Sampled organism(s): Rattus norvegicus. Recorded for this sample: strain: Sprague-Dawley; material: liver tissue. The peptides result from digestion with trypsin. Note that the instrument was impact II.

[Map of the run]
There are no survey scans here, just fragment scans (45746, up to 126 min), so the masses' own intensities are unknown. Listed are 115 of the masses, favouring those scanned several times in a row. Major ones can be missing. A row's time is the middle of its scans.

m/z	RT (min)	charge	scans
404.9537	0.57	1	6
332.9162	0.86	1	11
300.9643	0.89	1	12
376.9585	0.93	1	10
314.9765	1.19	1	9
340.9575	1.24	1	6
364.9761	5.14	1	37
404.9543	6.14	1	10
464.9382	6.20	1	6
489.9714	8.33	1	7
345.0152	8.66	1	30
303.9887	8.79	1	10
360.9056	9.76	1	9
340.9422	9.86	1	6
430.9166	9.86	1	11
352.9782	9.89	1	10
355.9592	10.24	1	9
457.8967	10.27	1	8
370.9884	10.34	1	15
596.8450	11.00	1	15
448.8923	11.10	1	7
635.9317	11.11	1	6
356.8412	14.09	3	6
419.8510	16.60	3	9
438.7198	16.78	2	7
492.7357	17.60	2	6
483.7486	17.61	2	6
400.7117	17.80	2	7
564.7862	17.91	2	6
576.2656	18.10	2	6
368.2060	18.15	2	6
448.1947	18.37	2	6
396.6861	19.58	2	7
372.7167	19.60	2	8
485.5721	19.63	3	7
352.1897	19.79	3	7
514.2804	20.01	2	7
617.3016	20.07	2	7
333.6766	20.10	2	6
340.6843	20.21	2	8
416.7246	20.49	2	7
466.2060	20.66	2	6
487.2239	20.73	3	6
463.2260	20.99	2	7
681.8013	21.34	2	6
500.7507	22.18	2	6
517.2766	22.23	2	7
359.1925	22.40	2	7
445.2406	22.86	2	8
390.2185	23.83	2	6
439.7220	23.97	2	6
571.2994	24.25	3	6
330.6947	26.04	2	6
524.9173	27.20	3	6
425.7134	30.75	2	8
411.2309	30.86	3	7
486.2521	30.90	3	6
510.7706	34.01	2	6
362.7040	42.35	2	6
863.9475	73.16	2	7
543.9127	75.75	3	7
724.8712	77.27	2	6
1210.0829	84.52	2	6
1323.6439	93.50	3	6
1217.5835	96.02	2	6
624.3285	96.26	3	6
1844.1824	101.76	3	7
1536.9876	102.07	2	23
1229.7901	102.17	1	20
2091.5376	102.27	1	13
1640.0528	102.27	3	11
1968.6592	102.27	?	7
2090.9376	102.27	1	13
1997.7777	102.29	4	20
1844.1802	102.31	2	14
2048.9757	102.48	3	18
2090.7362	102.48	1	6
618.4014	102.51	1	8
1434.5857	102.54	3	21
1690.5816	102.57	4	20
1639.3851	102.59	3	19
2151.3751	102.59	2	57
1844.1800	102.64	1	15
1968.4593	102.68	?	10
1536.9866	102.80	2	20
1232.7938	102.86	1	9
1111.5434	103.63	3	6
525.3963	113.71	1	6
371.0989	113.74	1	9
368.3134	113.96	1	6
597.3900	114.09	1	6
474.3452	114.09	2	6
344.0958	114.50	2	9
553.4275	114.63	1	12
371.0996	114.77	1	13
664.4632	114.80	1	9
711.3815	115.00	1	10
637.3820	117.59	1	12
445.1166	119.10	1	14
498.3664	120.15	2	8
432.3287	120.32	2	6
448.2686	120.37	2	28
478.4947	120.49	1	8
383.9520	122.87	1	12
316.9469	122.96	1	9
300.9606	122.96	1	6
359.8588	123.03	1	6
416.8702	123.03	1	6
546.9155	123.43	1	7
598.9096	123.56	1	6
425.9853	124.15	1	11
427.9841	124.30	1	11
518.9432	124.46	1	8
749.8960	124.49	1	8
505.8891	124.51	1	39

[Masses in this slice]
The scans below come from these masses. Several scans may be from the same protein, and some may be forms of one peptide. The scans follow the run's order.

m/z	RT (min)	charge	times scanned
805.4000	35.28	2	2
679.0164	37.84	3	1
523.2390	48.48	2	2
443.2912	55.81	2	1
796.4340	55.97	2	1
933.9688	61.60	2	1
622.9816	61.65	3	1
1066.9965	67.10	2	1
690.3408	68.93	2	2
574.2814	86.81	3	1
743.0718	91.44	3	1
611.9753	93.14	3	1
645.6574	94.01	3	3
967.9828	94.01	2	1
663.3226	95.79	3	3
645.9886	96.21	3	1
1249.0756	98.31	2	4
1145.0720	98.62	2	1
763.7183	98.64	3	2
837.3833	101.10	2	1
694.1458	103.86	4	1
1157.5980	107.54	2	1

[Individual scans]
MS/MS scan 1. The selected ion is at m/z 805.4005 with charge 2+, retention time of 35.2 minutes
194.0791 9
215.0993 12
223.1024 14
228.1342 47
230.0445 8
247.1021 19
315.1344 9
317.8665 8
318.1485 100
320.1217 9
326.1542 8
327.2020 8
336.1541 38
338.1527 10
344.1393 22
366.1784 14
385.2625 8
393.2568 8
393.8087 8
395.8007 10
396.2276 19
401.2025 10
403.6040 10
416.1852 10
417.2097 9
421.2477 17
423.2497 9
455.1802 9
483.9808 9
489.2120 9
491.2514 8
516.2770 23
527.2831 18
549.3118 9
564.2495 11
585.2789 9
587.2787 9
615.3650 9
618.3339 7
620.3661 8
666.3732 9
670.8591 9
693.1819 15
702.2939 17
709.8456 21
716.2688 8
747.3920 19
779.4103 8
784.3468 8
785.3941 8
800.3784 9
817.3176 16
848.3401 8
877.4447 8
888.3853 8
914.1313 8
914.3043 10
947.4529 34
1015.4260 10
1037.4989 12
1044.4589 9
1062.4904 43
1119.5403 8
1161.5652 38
Best candidate: YTALVDAEEKEDVK
How sure: 90%
Source protein: ATP synthase peripheral stalk subunit d, mitochondrial (Atp5pd, P31399)
What each peak is: [(318.1485, "b3-H2O"), (336.1541, "b3"), (618.3339, "y5"), (747.3920, "y6"), (947.4529, "y8"), (1062.4904, "y9"), (1161.5652, "y10")]

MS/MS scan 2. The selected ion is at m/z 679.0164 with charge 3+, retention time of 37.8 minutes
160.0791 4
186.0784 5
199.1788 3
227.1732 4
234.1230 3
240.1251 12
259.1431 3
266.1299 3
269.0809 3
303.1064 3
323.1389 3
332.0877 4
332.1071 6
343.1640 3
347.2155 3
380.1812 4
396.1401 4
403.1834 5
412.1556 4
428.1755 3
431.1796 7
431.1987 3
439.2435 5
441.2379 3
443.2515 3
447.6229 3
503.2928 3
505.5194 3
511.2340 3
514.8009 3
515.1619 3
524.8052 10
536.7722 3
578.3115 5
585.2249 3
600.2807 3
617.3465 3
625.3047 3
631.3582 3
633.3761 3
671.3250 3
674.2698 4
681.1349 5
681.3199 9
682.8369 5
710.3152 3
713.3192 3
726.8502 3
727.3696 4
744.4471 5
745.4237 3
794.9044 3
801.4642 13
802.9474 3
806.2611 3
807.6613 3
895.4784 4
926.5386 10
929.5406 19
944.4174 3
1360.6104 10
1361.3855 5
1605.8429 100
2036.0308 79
Best candidate: (ac)-MEKPAASTEPQGPRPALGR
How sure: 60%
Source protein: StAR-related lipid transfer domain containing 10 (Stard10, Q5BJN1), if the peptide is right
What each peak is: [(303.1064, "b2"), (431.1987, "b3"), (524.8052, "y10++")]

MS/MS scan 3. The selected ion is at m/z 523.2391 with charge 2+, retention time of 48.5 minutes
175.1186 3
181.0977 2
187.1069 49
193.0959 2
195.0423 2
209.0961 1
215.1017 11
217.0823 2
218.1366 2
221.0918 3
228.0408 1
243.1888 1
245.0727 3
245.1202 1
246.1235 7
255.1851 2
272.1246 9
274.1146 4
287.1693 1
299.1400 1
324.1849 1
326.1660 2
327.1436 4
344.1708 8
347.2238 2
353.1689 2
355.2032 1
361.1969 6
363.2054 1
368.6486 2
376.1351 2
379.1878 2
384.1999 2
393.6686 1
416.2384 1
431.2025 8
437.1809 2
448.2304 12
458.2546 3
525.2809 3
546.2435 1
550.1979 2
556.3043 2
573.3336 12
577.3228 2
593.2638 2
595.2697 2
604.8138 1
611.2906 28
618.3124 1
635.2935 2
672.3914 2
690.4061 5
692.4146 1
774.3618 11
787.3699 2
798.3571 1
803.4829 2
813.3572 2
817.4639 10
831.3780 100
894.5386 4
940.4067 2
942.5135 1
Best candidate: DVGYYSWR
How sure: 99%
Source protein: StAR-related lipid transfer domain containing 10 (Stard10, Q5BJN1)
What each peak is: [(175.1186, "y1"), (187.1069, "a2"), (193.0959, "internal-GY-CO"), (215.1017, "b2"), (221.0918, "internal-GY"), (272.1246, "b3"), (344.1708, "y2-NH3"), (361.1969, "y2"), (431.2025, "y3-NH3"), (437.1809, "internal-YSW"), (448.2304, "y3"), (611.2906, "y4"), (774.3618, "y5"), (813.3572, "y6-H2O"), (831.3780, "y6")]

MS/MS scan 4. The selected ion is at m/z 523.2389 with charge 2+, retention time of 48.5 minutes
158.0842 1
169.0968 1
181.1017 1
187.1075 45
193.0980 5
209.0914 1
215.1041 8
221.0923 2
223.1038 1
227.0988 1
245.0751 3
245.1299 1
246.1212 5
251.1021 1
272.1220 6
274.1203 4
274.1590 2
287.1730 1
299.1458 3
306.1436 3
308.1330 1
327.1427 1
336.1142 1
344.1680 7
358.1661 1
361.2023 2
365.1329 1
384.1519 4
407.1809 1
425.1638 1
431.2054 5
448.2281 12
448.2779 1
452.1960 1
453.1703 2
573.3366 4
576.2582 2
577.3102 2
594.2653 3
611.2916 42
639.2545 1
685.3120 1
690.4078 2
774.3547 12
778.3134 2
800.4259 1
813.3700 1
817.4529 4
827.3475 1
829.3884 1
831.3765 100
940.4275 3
Same precursor as scan 3 and at about the same time. Shared peaks include that scan's b2, b3, y2, y3, y4, y5 and y6.
Best candidate: DVGYYSWR
How sure: 99%
Source protein: StAR-related lipid transfer domain containing 10 (Stard10, Q5BJN1)
What each peak is: [(187.1075, "a2"), (193.0980, "internal-GY-CO"), (215.1041, "b2"), (221.0923, "internal-GY"), (246.1212, "internal-SW-CO"), (251.1021, "internal-YS"), (272.1220, "b3"), (274.1203, "internal-SW"), (344.1680, "y2-NH3"), (361.2023, "y2"), (384.1519, "internal-GYY"), (407.1809, "y6-H2O++"), (431.2054, "y3-NH3"), (448.2281, "y3"), (594.2653, "y4-NH3"), (611.2916, "y4"), (774.3547, "y5"), (813.3700, "y6-H2O"), (831.3765, "y6")]

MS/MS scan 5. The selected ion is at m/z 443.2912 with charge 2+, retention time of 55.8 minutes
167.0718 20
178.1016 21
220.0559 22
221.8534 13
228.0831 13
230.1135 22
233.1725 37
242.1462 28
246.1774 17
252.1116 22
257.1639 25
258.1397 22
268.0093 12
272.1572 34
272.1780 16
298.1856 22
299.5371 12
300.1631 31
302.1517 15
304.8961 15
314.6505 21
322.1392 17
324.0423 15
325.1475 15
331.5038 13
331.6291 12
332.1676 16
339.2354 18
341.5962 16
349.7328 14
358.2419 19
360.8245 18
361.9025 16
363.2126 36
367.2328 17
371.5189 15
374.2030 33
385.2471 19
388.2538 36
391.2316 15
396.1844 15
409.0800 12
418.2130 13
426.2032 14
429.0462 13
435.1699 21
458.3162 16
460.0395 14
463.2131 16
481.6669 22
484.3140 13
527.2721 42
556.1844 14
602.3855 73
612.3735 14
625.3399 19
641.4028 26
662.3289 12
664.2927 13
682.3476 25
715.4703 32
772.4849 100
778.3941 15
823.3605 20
Best candidate: LGLTLLQK
How sure: 98%
Source protein: Lactoylglutathione lyase (Glo1, Q6P7Q4)
What each peak is: [(258.1397, "y2-NH3"), (349.7328, "y6-NH3++"), (358.2419, "y6++"), (367.2328, "b4-H2O"), (385.2471, "b4"), (388.2538, "y3"), (484.3140, "y4-NH3"), (602.3855, "y5"), (715.4703, "y6"), (772.4849, "y7")]

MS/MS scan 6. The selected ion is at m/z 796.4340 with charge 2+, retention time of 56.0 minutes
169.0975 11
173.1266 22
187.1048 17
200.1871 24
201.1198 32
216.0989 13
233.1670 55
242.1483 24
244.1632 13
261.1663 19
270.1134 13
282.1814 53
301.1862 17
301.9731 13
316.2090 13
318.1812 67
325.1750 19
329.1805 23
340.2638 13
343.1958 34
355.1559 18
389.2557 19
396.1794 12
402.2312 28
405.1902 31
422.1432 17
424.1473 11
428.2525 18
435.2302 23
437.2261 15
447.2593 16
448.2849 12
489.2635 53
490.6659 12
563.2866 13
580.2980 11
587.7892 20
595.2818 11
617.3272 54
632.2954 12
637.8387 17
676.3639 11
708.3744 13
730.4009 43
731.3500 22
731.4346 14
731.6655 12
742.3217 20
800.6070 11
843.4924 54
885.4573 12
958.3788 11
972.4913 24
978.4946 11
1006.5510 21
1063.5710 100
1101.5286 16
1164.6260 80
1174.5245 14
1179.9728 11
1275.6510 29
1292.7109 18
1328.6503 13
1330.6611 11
Best candidate: VSIQTGYLIQSTGPK
How sure: 99%
Source protein: StAR-related lipid transfer domain containing 10 (Stard10, Q5BJN1)
What each peak is: [(169.0975, "b2-H2O"), (187.1048, "b2"), (242.1483, "internal-IQ"), (244.1632, "y2"), (282.1814, "b3-H2O"), (301.1862, "y3"), (329.1805, "internal-SIQ"), (343.1958, "internal-IQT"), (402.2312, "y4"), (428.2525, "b4"), (447.2593, "internal-GYLI"), (489.2635, "y5"), (617.3272, "y6"), (637.8387, "y12-H2O++"), (730.4009, "y7"), (843.4924, "y8"), (1006.5510, "y9"), (1063.5710, "y10"), (1164.6260, "y11"), (1275.6510, "y12-NH3")]

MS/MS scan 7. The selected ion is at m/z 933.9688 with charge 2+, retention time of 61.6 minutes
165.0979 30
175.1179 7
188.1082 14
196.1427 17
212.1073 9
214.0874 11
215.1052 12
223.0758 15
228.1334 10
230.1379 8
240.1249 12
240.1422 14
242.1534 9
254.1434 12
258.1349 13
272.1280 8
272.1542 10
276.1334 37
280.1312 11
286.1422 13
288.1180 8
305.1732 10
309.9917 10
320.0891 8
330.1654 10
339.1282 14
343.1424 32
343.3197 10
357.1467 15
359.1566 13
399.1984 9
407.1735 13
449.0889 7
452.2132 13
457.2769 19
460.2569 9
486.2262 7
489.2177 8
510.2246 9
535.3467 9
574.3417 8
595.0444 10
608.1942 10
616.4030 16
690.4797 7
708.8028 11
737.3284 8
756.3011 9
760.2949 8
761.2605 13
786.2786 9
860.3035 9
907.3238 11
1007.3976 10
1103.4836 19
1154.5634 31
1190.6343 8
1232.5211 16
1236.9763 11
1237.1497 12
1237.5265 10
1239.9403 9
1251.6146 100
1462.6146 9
Best candidate: ASLSEKPPAIDWAYYR
How sure: 60%
Source protein: ATP synthase peripheral stalk subunit d, mitochondrial (Atp5pd, P31399), if the peptide is right
What each peak is: [(175.1179, "y1"), (1154.5634, "y9"), (1251.6146, "y10")]

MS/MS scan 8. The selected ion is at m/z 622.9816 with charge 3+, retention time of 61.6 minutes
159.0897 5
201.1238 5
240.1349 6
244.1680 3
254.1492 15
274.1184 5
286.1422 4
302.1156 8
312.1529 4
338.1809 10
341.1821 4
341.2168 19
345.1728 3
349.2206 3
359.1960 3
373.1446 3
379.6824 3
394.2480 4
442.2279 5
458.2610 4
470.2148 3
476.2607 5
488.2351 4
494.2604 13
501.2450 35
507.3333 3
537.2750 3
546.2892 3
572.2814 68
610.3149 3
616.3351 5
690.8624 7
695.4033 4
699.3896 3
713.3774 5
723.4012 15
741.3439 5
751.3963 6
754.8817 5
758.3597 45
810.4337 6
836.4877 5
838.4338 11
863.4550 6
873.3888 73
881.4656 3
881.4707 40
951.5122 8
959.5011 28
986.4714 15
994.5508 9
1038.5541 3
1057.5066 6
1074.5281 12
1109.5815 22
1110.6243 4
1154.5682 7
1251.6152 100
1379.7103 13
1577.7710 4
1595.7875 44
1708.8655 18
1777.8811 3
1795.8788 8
Best candidate: ASLSEKPPAIDWAYYR
How sure: 99%
Source protein: ATP synthase peripheral stalk subunit d, mitochondrial (Atp5pd, P31399)
What each peak is: [(159.0897, "immonium W"), (201.1238, "internal-SL"), (244.1680, "a3"), (254.1492, "b3-H2O"), (274.1184, "internal-DW-CO"), (302.1156, "internal-DW"), (338.1809, "y2"), (341.1821, "b4-H2O"), (359.1960, "b4"), (379.6824, "y5++"), (442.2279, "internal-SEKP"), (458.2610, "internal-LSEK"), (488.2351, "b5"), (494.2604, "internal-PPAID"), (501.2450, "y3"), (546.2892, "b11-H2O++"), (572.2814, "y4"), (616.3351, "b6"), (713.3774, "b7"), (754.8817, "y12++"), (758.3597, "y5"), (810.4337, "b8"), (863.4550, "b9-H2O"), (873.3888, "y6"), (881.4707, "b9"), (986.4714, "y7"), (994.5508, "b10"), (1057.5066, "y8"), (1109.5815, "b11"), (1154.5682, "y9"), (1251.6152, "y10"), (1379.7103, "y11"), (1577.7710, "y13-H2O"), (1595.7875, "y13"), (1708.8655, "y14"), (1777.8811, "y15-H2O"), (1795.8788, "y15")]

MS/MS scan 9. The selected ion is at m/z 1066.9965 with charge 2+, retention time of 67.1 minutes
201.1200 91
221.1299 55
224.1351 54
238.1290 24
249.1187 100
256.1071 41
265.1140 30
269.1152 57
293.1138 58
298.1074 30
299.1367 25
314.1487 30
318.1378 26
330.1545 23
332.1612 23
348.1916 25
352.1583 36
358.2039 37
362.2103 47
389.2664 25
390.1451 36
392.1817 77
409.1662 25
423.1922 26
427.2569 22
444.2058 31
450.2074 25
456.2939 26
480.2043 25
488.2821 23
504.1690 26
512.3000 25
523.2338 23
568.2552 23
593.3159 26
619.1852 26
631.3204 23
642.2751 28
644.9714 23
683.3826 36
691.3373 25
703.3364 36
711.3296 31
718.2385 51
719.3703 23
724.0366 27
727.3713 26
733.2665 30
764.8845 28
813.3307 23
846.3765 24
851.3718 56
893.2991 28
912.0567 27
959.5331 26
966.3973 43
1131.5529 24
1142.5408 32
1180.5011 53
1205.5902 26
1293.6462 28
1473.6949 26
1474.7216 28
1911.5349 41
Best candidate: TFTYEVIVVDDGSEDQTSK
How sure: 90%
Source protein: Dolichyl-phosphate beta-glucosyltransferase (Alg5, A6JVD5)
What each peak is: [(221.1299, "a2"), (332.1612, "b3-H2O"), (642.2751, "b5"), (851.3718, "y8"), (966.3973, "y9"), (1180.5011, "y11"), (1473.6949, "y14-H2O")]

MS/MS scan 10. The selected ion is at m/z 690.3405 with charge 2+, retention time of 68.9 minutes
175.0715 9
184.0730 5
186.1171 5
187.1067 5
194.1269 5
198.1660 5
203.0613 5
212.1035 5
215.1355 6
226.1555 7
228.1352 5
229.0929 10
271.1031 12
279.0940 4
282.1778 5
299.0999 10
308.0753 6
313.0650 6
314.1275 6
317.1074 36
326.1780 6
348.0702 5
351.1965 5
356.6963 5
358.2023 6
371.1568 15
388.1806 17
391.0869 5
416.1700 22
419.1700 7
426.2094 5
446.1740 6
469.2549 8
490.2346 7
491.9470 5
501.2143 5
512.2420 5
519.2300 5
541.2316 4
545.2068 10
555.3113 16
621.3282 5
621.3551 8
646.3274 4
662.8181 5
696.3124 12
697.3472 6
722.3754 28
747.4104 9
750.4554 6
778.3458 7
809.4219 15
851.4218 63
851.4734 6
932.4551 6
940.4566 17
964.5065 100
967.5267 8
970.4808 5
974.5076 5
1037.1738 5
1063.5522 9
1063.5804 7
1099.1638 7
Best candidate: DSNVIETFDIAR
How sure: 85%
Source protein: StAR-related lipid transfer domain containing 10 (Stard10, Q5BJN1)
What each peak is: [(175.0715, "a2"), (203.0613, "b2"), (299.0999, "b3-H2O"), (317.1074, "b3"), (388.1806, "a4"), (416.1700, "b4"), (426.2094, "y7++"), (512.2420, "b5-NH3"), (621.3282, "y5"), (722.3754, "y6"), (851.4218, "y7"), (964.5065, "y8"), (1063.5804, "y9")]

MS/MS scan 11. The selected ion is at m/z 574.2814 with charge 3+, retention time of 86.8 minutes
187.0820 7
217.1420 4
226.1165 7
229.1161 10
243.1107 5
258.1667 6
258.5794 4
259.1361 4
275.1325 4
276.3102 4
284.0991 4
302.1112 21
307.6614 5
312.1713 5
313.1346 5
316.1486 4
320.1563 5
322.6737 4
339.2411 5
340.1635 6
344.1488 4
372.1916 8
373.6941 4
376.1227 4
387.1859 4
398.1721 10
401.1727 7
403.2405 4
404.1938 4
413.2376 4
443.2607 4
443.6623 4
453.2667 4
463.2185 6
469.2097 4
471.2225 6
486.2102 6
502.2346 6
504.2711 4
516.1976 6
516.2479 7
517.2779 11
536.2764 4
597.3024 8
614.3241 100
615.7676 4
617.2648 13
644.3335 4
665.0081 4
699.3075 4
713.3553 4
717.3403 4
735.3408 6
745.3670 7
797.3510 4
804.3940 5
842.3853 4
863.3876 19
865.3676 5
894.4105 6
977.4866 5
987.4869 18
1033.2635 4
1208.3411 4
Best candidate: DWVSFVEIMPQNQK
How sure: 90%
Source protein: ATP synthase peripheral stalk subunit d, mitochondrial (Atp5pd, P31399)
What each peak is: [(226.1165, "internal-PQ"), (229.1161, "internal-VE"), (259.1361, "y4++"), (284.0991, "b2-H2O"), (302.1112, "b2"), (307.6614, "y5++"), (372.1916, "y3-NH3"), (401.1727, "b3"), (463.2185, "internal-SFVE"), (471.2225, "internal-EIMP"), (517.2779, "y4"), (597.3024, "y5-NH3"), (614.3241, "y5"), (617.2648, "b5-H2O"), (745.3670, "y6"), (863.3876, "b7"), (987.4869, "y8")]

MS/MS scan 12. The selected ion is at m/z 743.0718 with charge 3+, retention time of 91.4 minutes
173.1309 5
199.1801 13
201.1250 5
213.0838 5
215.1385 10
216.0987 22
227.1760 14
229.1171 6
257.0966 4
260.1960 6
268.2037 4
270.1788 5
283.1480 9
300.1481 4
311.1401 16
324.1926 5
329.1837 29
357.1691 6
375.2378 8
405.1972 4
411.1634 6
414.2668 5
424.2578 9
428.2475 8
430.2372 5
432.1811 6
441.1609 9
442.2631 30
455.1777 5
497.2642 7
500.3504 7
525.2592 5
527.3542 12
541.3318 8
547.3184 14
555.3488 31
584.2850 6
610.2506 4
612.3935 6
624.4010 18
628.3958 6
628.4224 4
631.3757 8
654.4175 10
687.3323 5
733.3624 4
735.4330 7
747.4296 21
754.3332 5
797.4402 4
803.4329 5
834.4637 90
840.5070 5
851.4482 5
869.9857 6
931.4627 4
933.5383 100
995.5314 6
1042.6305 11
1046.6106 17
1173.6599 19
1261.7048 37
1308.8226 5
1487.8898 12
Best candidate: TTSQAAYEVAFLAHLPPLGLK
How sure: 90%
Source protein: Alpha-mannosidase 2 (Man2a1, P28494)
What each peak is: [(260.1960, "y2"), (527.3542, "y5"), (624.4010, "y6"), (834.4637, "y15++"), (869.9857, "y16++"), (1487.8898, "y14-NH3")]

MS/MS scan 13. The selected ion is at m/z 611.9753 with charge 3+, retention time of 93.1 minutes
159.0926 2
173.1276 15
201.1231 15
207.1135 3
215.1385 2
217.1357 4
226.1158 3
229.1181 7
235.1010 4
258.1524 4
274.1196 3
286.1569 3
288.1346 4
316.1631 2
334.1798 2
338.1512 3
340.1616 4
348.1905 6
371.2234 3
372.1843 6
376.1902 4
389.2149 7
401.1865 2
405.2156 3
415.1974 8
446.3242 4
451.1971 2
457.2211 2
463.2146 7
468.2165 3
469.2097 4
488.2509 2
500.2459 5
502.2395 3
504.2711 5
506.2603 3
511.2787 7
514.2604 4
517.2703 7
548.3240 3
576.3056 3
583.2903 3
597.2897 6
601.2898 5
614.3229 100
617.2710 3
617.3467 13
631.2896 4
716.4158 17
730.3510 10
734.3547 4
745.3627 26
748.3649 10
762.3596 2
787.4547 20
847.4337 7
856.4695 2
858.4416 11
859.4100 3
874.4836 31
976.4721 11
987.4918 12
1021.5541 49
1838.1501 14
Relative to scan 11, this peptide measures about 113.08 Da heavier. Shared peaks include scan 11's y4, y5, y6 and y8. Moved by the same mass: scan 11's b2 to 415.1974 (b3 here), b3 to 514.2604 (b4 here), b7 to 976.4721 (b8 here).
Best candidate: IDWVSFVEIMPQNQK
How sure: 99%
Source protein: ATP synthase peripheral stalk subunit d, mitochondrial (Atp5pd, P31399)
What each peak is: [(159.0926, "immonium W"), (201.1231, "a2"), (226.1158, "internal-PQ"), (229.1181, "b2"), (340.1616, "internal-PQN"), (372.1843, "y3-NH3"), (389.2149, "y3"), (415.1974, "b3"), (463.2146, "internal-SFVE"), (468.2165, "internal-PQNQ"), (500.2459, "y4-NH3"), (514.2604, "b4"), (517.2703, "y4"), (583.2903, "b5-H2O"), (597.2897, "y5-NH3"), (601.2898, "b5"), (614.3229, "y5"), (730.3510, "b6-H2O"), (745.3627, "y6"), (748.3649, "b6"), (847.4337, "b7"), (858.4416, "y7"), (976.4721, "b8"), (987.4918, "y8")]

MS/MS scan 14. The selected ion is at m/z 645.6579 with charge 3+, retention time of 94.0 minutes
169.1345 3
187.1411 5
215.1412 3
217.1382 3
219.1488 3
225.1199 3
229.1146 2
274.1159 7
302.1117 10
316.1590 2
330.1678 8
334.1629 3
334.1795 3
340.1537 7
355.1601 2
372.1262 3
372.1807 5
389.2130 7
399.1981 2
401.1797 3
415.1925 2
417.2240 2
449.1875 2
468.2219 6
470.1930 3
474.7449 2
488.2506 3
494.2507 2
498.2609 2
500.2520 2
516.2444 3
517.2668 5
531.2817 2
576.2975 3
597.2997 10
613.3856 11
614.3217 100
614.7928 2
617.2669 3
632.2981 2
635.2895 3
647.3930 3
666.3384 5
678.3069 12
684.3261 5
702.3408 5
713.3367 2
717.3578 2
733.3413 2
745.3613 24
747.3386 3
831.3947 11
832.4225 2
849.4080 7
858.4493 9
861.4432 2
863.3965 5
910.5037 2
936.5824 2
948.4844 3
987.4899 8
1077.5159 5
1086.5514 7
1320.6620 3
Compared with scan 13, the neutral mass is about 101.05 Da heavier. Shared peaks include that scan's y3, y4, y5, y6, y7 and y8. Moved by the same mass: scan 13's b2 to 330.1678 (b3 here), b3 to 516.2444 (b4 here), b5 to 702.3408 (b6 here), b6 to 849.4080 (b7 here), b7 to 948.4844 (b8 here).
Best candidate: TIDWVSFVEIMPQNQK
How sure: 99%
Source protein: ATP synthase peripheral stalk subunit d, mitochondrial (Atp5pd, P31399)
What each peak is: [(187.1411, "a2"), (215.1412, "b2"), (274.1159, "internal-DW-CO"), (302.1117, "internal-DW"), (330.1678, "b3"), (372.1807, "y3-NH3"), (389.2130, "y3"), (401.1797, "internal-DWV"), (468.2219, "internal-PQNQ"), (488.2506, "a4"), (494.2507, "y8++"), (500.2520, "y4-NH3"), (516.2444, "b4"), (517.2668, "y4"), (597.2997, "b5-H2O"), (614.3217, "y5"), (684.3261, "b6-H2O"), (702.3408, "b6"), (745.3613, "y6"), (831.3947, "b7-H2O"), (849.4080, "b7"), (858.4493, "y7"), (948.4844, "b8"), (987.4899, "y8"), (1077.5159, "b9"), (1086.5514, "y9"), (1320.6620, "y11")]

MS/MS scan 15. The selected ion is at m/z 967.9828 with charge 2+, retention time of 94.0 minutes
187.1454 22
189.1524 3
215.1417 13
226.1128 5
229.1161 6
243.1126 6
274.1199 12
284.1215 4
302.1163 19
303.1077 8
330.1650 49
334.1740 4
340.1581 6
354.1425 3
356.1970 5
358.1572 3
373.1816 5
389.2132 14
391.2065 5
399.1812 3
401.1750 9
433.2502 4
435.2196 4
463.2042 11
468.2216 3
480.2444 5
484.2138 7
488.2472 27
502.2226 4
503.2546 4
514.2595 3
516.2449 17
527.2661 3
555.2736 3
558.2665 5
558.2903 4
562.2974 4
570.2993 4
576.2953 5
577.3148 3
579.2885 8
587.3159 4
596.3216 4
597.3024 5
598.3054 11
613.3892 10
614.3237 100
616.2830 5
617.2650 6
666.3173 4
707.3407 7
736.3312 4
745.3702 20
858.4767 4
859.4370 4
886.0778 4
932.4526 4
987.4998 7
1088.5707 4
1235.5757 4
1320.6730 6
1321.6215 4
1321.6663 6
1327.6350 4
Same neutral mass as scan 14, at another charge and at about the same time. The peaks in common include that scan's b2, b3, b4, y3, y5, y6, y8 and y11.
Best candidate: TIDWVSFVEIMPQNQK
How sure: 99%
Source protein: ATP synthase peripheral stalk subunit d, mitochondrial (Atp5pd, P31399)
What each peak is: [(187.1454, "a2"), (215.1417, "b2"), (274.1199, "internal-DW-CO"), (302.1163, "internal-DW"), (330.1650, "b3"), (389.2132, "y3"), (433.2502, "internal-VSFV"), (468.2216, "internal-PQNQ"), (516.2449, "b4"), (597.3024, "b5-H2O"), (614.3237, "y5"), (745.3702, "y6"), (987.4998, "y8"), (1320.6730, "y11"), (1321.6663, "b11")]

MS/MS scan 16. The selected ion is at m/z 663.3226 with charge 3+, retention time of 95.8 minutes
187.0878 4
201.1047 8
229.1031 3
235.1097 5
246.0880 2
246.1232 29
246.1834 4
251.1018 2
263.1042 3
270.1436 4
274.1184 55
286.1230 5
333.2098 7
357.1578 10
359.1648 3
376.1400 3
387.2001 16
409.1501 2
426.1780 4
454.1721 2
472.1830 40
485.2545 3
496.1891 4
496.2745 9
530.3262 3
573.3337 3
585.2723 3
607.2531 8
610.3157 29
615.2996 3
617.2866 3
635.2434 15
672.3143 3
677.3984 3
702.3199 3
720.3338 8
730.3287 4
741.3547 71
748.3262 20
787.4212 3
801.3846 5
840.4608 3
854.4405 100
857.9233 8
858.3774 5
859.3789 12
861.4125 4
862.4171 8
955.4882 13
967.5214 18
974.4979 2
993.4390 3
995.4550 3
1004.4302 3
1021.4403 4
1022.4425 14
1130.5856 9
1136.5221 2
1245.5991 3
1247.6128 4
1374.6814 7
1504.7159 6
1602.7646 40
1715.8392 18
Best candidate: SWLPMGADYIIMNYSVK
How sure: 99%
Source protein: StAR-related lipid transfer domain containing 10 (Stard10, Q5BJN1)
What each peak is: [(246.0880, "internal-MN"), (246.1232, "a2"), (246.1834, "y2"), (251.1018, "internal-YS"), (274.1184, "b2"), (286.1230, "internal-PMG"), (333.2098, "y3"), (357.1578, "internal-PMGA"), (387.2001, "b3"), (409.1501, "internal-MNY"), (472.1830, "internal-PMGAD"), (496.2745, "y4"), (610.3157, "y5"), (615.2996, "b5"), (635.2434, "internal-PMGADY"), (672.3143, "b6"), (741.3547, "y6"), (801.3846, "y14++"), (854.4405, "y7"), (857.9233, "y15++"), (858.3774, "b8"), (967.5214, "y8"), (993.4390, "a9"), (1021.4403, "b9"), (1130.5856, "y9"), (1245.5991, "y10"), (1247.6128, "b11"), (1504.7159, "y13")]

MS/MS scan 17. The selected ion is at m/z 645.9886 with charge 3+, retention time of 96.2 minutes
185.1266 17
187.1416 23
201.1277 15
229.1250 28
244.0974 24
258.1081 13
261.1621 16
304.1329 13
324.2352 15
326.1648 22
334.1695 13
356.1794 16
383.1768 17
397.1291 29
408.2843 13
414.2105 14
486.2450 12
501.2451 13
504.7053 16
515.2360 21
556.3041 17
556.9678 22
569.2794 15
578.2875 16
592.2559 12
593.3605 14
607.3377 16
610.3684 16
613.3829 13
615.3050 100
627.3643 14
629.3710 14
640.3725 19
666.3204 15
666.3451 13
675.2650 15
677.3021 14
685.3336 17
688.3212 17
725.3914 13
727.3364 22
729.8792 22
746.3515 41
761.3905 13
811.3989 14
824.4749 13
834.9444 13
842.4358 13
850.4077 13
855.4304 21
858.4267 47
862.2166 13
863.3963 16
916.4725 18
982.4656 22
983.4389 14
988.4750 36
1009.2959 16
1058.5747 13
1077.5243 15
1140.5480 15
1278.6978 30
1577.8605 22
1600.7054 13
Best candidate: TIDWVSFVEIMPQN(deam)QK
How sure: 45%
Also possible: TIDWVSFVEIMPQNQ(deam)K 5%; TIDWVSFVEIMPQ(deam)NQK 5%
Source protein: ATP synthase peripheral stalk subunit d, mitochondrial (Atp5pd, P31399), if the peptide is right
What each peak is, taking the likeliest candidate: [(187.1416, "a2"), (615.3050, "b5"), (746.3515, "y6"), (988.4750, "y8"), (1077.5243, "b9")]

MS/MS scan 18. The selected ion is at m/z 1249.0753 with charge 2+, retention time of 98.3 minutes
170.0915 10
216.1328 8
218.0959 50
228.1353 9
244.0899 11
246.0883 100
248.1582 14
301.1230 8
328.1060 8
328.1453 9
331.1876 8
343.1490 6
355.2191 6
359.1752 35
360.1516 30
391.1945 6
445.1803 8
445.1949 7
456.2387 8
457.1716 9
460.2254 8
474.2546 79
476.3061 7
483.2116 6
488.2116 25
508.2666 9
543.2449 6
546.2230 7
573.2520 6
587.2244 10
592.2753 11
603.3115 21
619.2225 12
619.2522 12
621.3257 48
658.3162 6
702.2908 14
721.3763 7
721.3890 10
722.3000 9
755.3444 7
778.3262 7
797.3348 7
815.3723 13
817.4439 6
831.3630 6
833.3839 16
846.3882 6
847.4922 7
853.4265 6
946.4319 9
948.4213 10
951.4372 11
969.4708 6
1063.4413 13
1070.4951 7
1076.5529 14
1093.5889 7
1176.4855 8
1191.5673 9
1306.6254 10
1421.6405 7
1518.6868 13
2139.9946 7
Best candidate: NMIPFDQMTIDDLNEVFPETK
How sure: 90%
Source protein: ATP synthase peripheral stalk subunit d, mitochondrial (Atp5pd, P31399)
What each peak is: [(218.0959, "a2"), (228.1353, "internal-LN"), (246.0883, "b2"), (248.1582, "y2"), (359.1752, "b3"), (445.1949, "internal-TIDD"), (456.2387, "y4-H2O"), (474.2546, "y4"), (488.2116, "internal-PFDQ"), (603.3115, "y5-H2O"), (619.2522, "internal-PFDQM"), (621.3257, "y5"), (846.3882, "b7"), (1076.5529, "y9"), (1191.5673, "b10"), (1306.6254, "y11")]

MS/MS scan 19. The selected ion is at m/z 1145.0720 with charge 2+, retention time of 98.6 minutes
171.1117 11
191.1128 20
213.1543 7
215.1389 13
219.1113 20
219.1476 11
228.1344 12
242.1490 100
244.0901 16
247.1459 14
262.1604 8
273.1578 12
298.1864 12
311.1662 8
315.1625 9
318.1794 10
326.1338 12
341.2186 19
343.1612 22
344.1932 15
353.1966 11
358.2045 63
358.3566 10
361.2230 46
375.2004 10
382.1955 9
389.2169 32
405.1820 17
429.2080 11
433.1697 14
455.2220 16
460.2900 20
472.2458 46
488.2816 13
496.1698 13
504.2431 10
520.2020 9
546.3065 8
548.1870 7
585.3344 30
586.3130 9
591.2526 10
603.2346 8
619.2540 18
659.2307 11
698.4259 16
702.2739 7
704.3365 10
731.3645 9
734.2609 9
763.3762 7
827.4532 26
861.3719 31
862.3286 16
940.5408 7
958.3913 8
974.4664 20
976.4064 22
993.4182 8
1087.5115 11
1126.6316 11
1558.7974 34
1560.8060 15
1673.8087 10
Best candidate: GLAFVQDPDGYWIEILNPNK
How sure: 99%
Source protein: Lactoylglutathione lyase (Glo1, Q6P7Q4)
What each peak is: [(171.1117, "b2"), (242.1490, "b3"), (318.1794, "internal-AFV"), (341.2186, "internal-ILN"), (343.1612, "internal-VQD"), (358.2045, "y3"), (361.2230, "a4"), (375.2004, "internal-FVQ"), (389.2169, "b4"), (429.2080, "internal-WIE"), (433.1697, "internal-PDGY"), (455.2220, "y4-NH3"), (460.2900, "a5"), (472.2458, "y4"), (488.2816, "b5"), (585.3344, "y5"), (698.4259, "y6"), (731.3645, "b7"), (827.4532, "y7"), (940.5408, "y8"), (1126.6316, "y9"), (1558.7974, "y13"), (1673.8087, "y14")]

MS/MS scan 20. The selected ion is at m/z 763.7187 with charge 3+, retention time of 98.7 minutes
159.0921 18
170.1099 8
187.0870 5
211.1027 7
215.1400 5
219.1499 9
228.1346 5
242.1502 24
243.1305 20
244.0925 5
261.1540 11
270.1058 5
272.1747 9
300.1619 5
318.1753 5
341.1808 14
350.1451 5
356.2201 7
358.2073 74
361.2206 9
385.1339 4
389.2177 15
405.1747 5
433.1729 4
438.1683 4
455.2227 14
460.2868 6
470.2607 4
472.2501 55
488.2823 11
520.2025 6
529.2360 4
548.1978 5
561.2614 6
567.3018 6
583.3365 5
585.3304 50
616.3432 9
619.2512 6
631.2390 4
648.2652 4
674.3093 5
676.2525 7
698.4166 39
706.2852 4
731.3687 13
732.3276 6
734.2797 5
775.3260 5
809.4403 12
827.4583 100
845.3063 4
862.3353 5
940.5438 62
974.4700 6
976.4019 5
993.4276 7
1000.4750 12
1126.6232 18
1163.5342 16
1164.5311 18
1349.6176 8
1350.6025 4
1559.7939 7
The same neutral mass as scan 19, in a different charge state and at about the same time. Shared peaks include scan 19's b7, y3, y4, y5, y6, y7, y8 and y9.
Best candidate: GLAFVQDPDGYWIEILNPNK
How sure: 99%
Source protein: Lactoylglutathione lyase (Glo1, Q6P7Q4)
What each peak is: [(159.0921, "immonium W"), (228.1346, "internal-VQ"), (242.1502, "b3"), (244.0925, "internal-QD"), (261.1540, "y2"), (270.1058, "internal-PDG"), (341.1808, "y3-NH3"), (358.2073, "y3"), (361.2206, "a4"), (385.1339, "internal-DPDG"), (389.2177, "b4"), (433.1729, "internal-PDGY"), (455.2227, "y4-NH3"), (460.2868, "a5"), (470.2607, "internal-EILN"), (472.2501, "y4"), (488.2823, "b5"), (585.3304, "y5"), (616.3432, "b6"), (619.2512, "internal-PDGYW"), (698.4166, "y6"), (731.3687, "b7"), (732.3276, "internal-PDGYWI"), (809.4403, "y7-H2O"), (827.4583, "y7"), (940.5438, "y8"), (1000.4750, "b10"), (1126.6232, "y9"), (1163.5342, "b11"), (1164.5311, "b11 M+1"), (1349.6176, "b12")]

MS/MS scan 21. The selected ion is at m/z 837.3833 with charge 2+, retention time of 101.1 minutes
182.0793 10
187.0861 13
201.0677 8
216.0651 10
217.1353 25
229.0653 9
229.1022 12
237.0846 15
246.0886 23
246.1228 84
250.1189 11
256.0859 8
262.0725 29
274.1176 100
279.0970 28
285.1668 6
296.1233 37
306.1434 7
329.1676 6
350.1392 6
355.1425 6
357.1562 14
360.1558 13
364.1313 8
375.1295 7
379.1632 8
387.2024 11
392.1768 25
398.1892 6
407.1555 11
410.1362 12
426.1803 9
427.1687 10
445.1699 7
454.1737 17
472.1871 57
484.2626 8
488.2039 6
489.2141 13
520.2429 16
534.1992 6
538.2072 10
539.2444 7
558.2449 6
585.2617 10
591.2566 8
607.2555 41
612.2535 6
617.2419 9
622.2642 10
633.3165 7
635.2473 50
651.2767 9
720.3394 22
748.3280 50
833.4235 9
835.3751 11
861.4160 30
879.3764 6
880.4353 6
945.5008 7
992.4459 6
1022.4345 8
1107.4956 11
Against scan 16, the neutral mass is about 314.19 Da lighter. Recurring here: that scan's b2 and b3. Moved by the same mass: that scan's y4 to 182.0793 (y1 here), y5 to 296.1233 (y2 here), y6 to 427.1687 (y3 here).
Best candidate: SWLPMGADYIIMNY
How sure: 75%
Source protein: StAR-related lipid transfer domain containing 10 (Stard10, Q5BJN1), if the peptide is right
What each peak is: [(182.0793, "y1"), (246.1228, "a2"), (274.1176, "b2"), (279.0970, "y2-NH3"), (296.1233, "y2"), (357.1562, "internal-PMGA"), (375.1295, "internal-MGAD"), (387.2024, "b3"), (407.1555, "internal-GADY"), (410.1362, "y3-NH3"), (427.1687, "y3"), (472.1871, "internal-PMGAD"), (484.2626, "b4"), (635.2473, "internal-PMGADY")]

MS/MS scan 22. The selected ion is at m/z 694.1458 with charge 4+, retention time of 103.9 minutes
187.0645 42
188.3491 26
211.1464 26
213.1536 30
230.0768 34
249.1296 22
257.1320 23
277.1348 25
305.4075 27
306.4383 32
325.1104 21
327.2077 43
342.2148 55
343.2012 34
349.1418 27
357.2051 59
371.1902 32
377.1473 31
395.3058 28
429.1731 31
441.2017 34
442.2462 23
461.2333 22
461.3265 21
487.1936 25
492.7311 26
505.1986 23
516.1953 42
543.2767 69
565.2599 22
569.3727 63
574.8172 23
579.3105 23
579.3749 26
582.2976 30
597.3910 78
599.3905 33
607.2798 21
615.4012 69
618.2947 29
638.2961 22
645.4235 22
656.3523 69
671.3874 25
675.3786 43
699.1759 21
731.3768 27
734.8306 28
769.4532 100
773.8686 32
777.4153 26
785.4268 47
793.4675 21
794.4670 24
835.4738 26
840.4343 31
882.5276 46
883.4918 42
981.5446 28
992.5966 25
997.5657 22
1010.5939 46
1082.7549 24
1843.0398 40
Best candidate: IKDVIPQGAIDELTALVLVNTIYFK
How sure: 60%
Source protein: Ac2-248 (Serpinc1, Q7TPI9), if the peptide is right
What each peak is: [(569.3727, "b5"), (671.3874, "y5"), (785.4268, "y6"), (794.4670, "b7"), (981.5446, "y18-H2O++"), (997.5657, "y8")]

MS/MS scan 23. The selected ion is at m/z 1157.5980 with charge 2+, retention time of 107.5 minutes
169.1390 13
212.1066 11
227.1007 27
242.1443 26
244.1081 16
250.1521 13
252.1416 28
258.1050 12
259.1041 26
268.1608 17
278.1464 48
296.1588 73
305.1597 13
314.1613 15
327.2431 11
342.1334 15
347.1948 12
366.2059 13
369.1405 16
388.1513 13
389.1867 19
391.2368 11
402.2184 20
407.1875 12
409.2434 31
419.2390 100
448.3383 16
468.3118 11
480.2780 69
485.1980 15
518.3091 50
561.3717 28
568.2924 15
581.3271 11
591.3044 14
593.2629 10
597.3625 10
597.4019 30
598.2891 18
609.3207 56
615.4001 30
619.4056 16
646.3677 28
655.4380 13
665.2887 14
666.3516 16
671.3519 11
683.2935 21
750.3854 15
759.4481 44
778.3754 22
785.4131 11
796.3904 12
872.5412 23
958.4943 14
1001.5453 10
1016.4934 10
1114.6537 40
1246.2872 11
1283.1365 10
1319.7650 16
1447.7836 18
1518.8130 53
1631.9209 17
Best candidate: (pyro)-QFEPPTLAEGFLEILQVPFR
How sure: 99%
Source protein: Polynucleotide kinase 3'-phosphatase (Pnkp, A0A0G2JUH4)
What each peak is: [(259.1041, "b2"), (278.1464, "internal-PPT-H2O"), (296.1588, "internal-PPT"), (305.1597, "y2-NH3"), (388.1513, "b3"), (402.2184, "y3-NH3"), (409.2434, "internal-PPTL"), (419.2390, "y3"), (480.2780, "internal-PPTLA"), (485.1980, "b4"), (518.3091, "y4"), (609.3207, "internal-PPTLAE"), (646.3677, "y5"), (665.2887, "b6-H2O"), (683.2935, "b6"), (759.4481, "y6"), (778.3754, "b7-H2O"), (796.3904, "b7"), (872.5412, "y7"), (1114.6537, "y9"), (1447.7836, "y12"), (1518.8130, "y13"), (1631.9209, "y14")]

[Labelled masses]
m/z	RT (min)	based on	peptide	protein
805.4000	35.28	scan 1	YTALVDAEEKEDVK	Atp5pd
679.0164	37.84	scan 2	(ac)-MEKPAASTEPQGPRPALGR (uncertain)	Stard10, if the peptide is right
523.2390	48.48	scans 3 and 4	DVGYYSWR	Stard10
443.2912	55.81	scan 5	LGLTLLQK	Glo1
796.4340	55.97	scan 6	VSIQTGYLIQSTGPK	Stard10
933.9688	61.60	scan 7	ASLSEKPPAIDWAYYR (uncertain)	Atp5pd, if the peptide is right
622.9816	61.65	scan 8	ASLSEKPPAIDWAYYR	Atp5pd
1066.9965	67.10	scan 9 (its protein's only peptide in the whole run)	TFTYEVIVVDDGSEDQTSK	Alg5 (rests on one peptide)
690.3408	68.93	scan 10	DSNVIETFDIAR	Stard10
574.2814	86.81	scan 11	DWVSFVEIMPQNQK	Atp5pd
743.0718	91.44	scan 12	TTSQAAYEVAFLAHLPPLGLK	Man2a1
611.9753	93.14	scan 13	IDWVSFVEIMPQNQK	Atp5pd
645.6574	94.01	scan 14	TIDWVSFVEIMPQNQK	Atp5pd
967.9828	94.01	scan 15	TIDWVSFVEIMPQNQK	Atp5pd
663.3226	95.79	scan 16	SWLPMGADYIIMNYSVK	Stard10
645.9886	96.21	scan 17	TIDWVSFVEIMPQN(deam)QK (only a guess)	Atp5pd, if the peptide is right
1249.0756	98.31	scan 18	NMIPFDQMTIDDLNEVFPETK	Atp5pd
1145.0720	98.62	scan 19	GLAFVQDPDGYWIEILNPNK	Glo1
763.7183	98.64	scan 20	GLAFVQDPDGYWIEILNPNK	Glo1
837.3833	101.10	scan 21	SWLPMGADYIIMNY (uncertain)	Stard10, if the peptide is right
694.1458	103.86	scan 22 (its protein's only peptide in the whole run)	IKDVIPQGAIDELTALVLVNTIYFK (uncertain)	Serpinc1, if the peptide is right (rests on one peptide)
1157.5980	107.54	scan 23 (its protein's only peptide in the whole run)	(pyro)-QFEPPTLAEGFLEILQVPFR	Pnkp (rests on one peptide)

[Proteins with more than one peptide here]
- Scans 1, 8, 11, 13, 14, 15 and 18: 6 peptides of ATP synthase peripheral stalk subunit d, mitochondrial (Atp5pd, P31399). These scans cover residues 10-25, 43-58, 86-99 and 124-144 of its 161 residues. Scans 7 and 17 may belong here too.
- Scans 3, 4, 6, 10 and 16: 4 peptides of StAR-related lipid transfer domain containing 10 (Stard10, Q5BJN1). These scans cover residues 171-182, 188-195, 210-226 and 240-254 of its 365 residues. Scans 2 and 21 may belong here too.
- Scans 5, 19 and 20: 2 peptides of Lactoylglutathione lyase (Glo1, Q6P7Q4). These scans cover residues 53-60 and 160-179 of its 184 residues.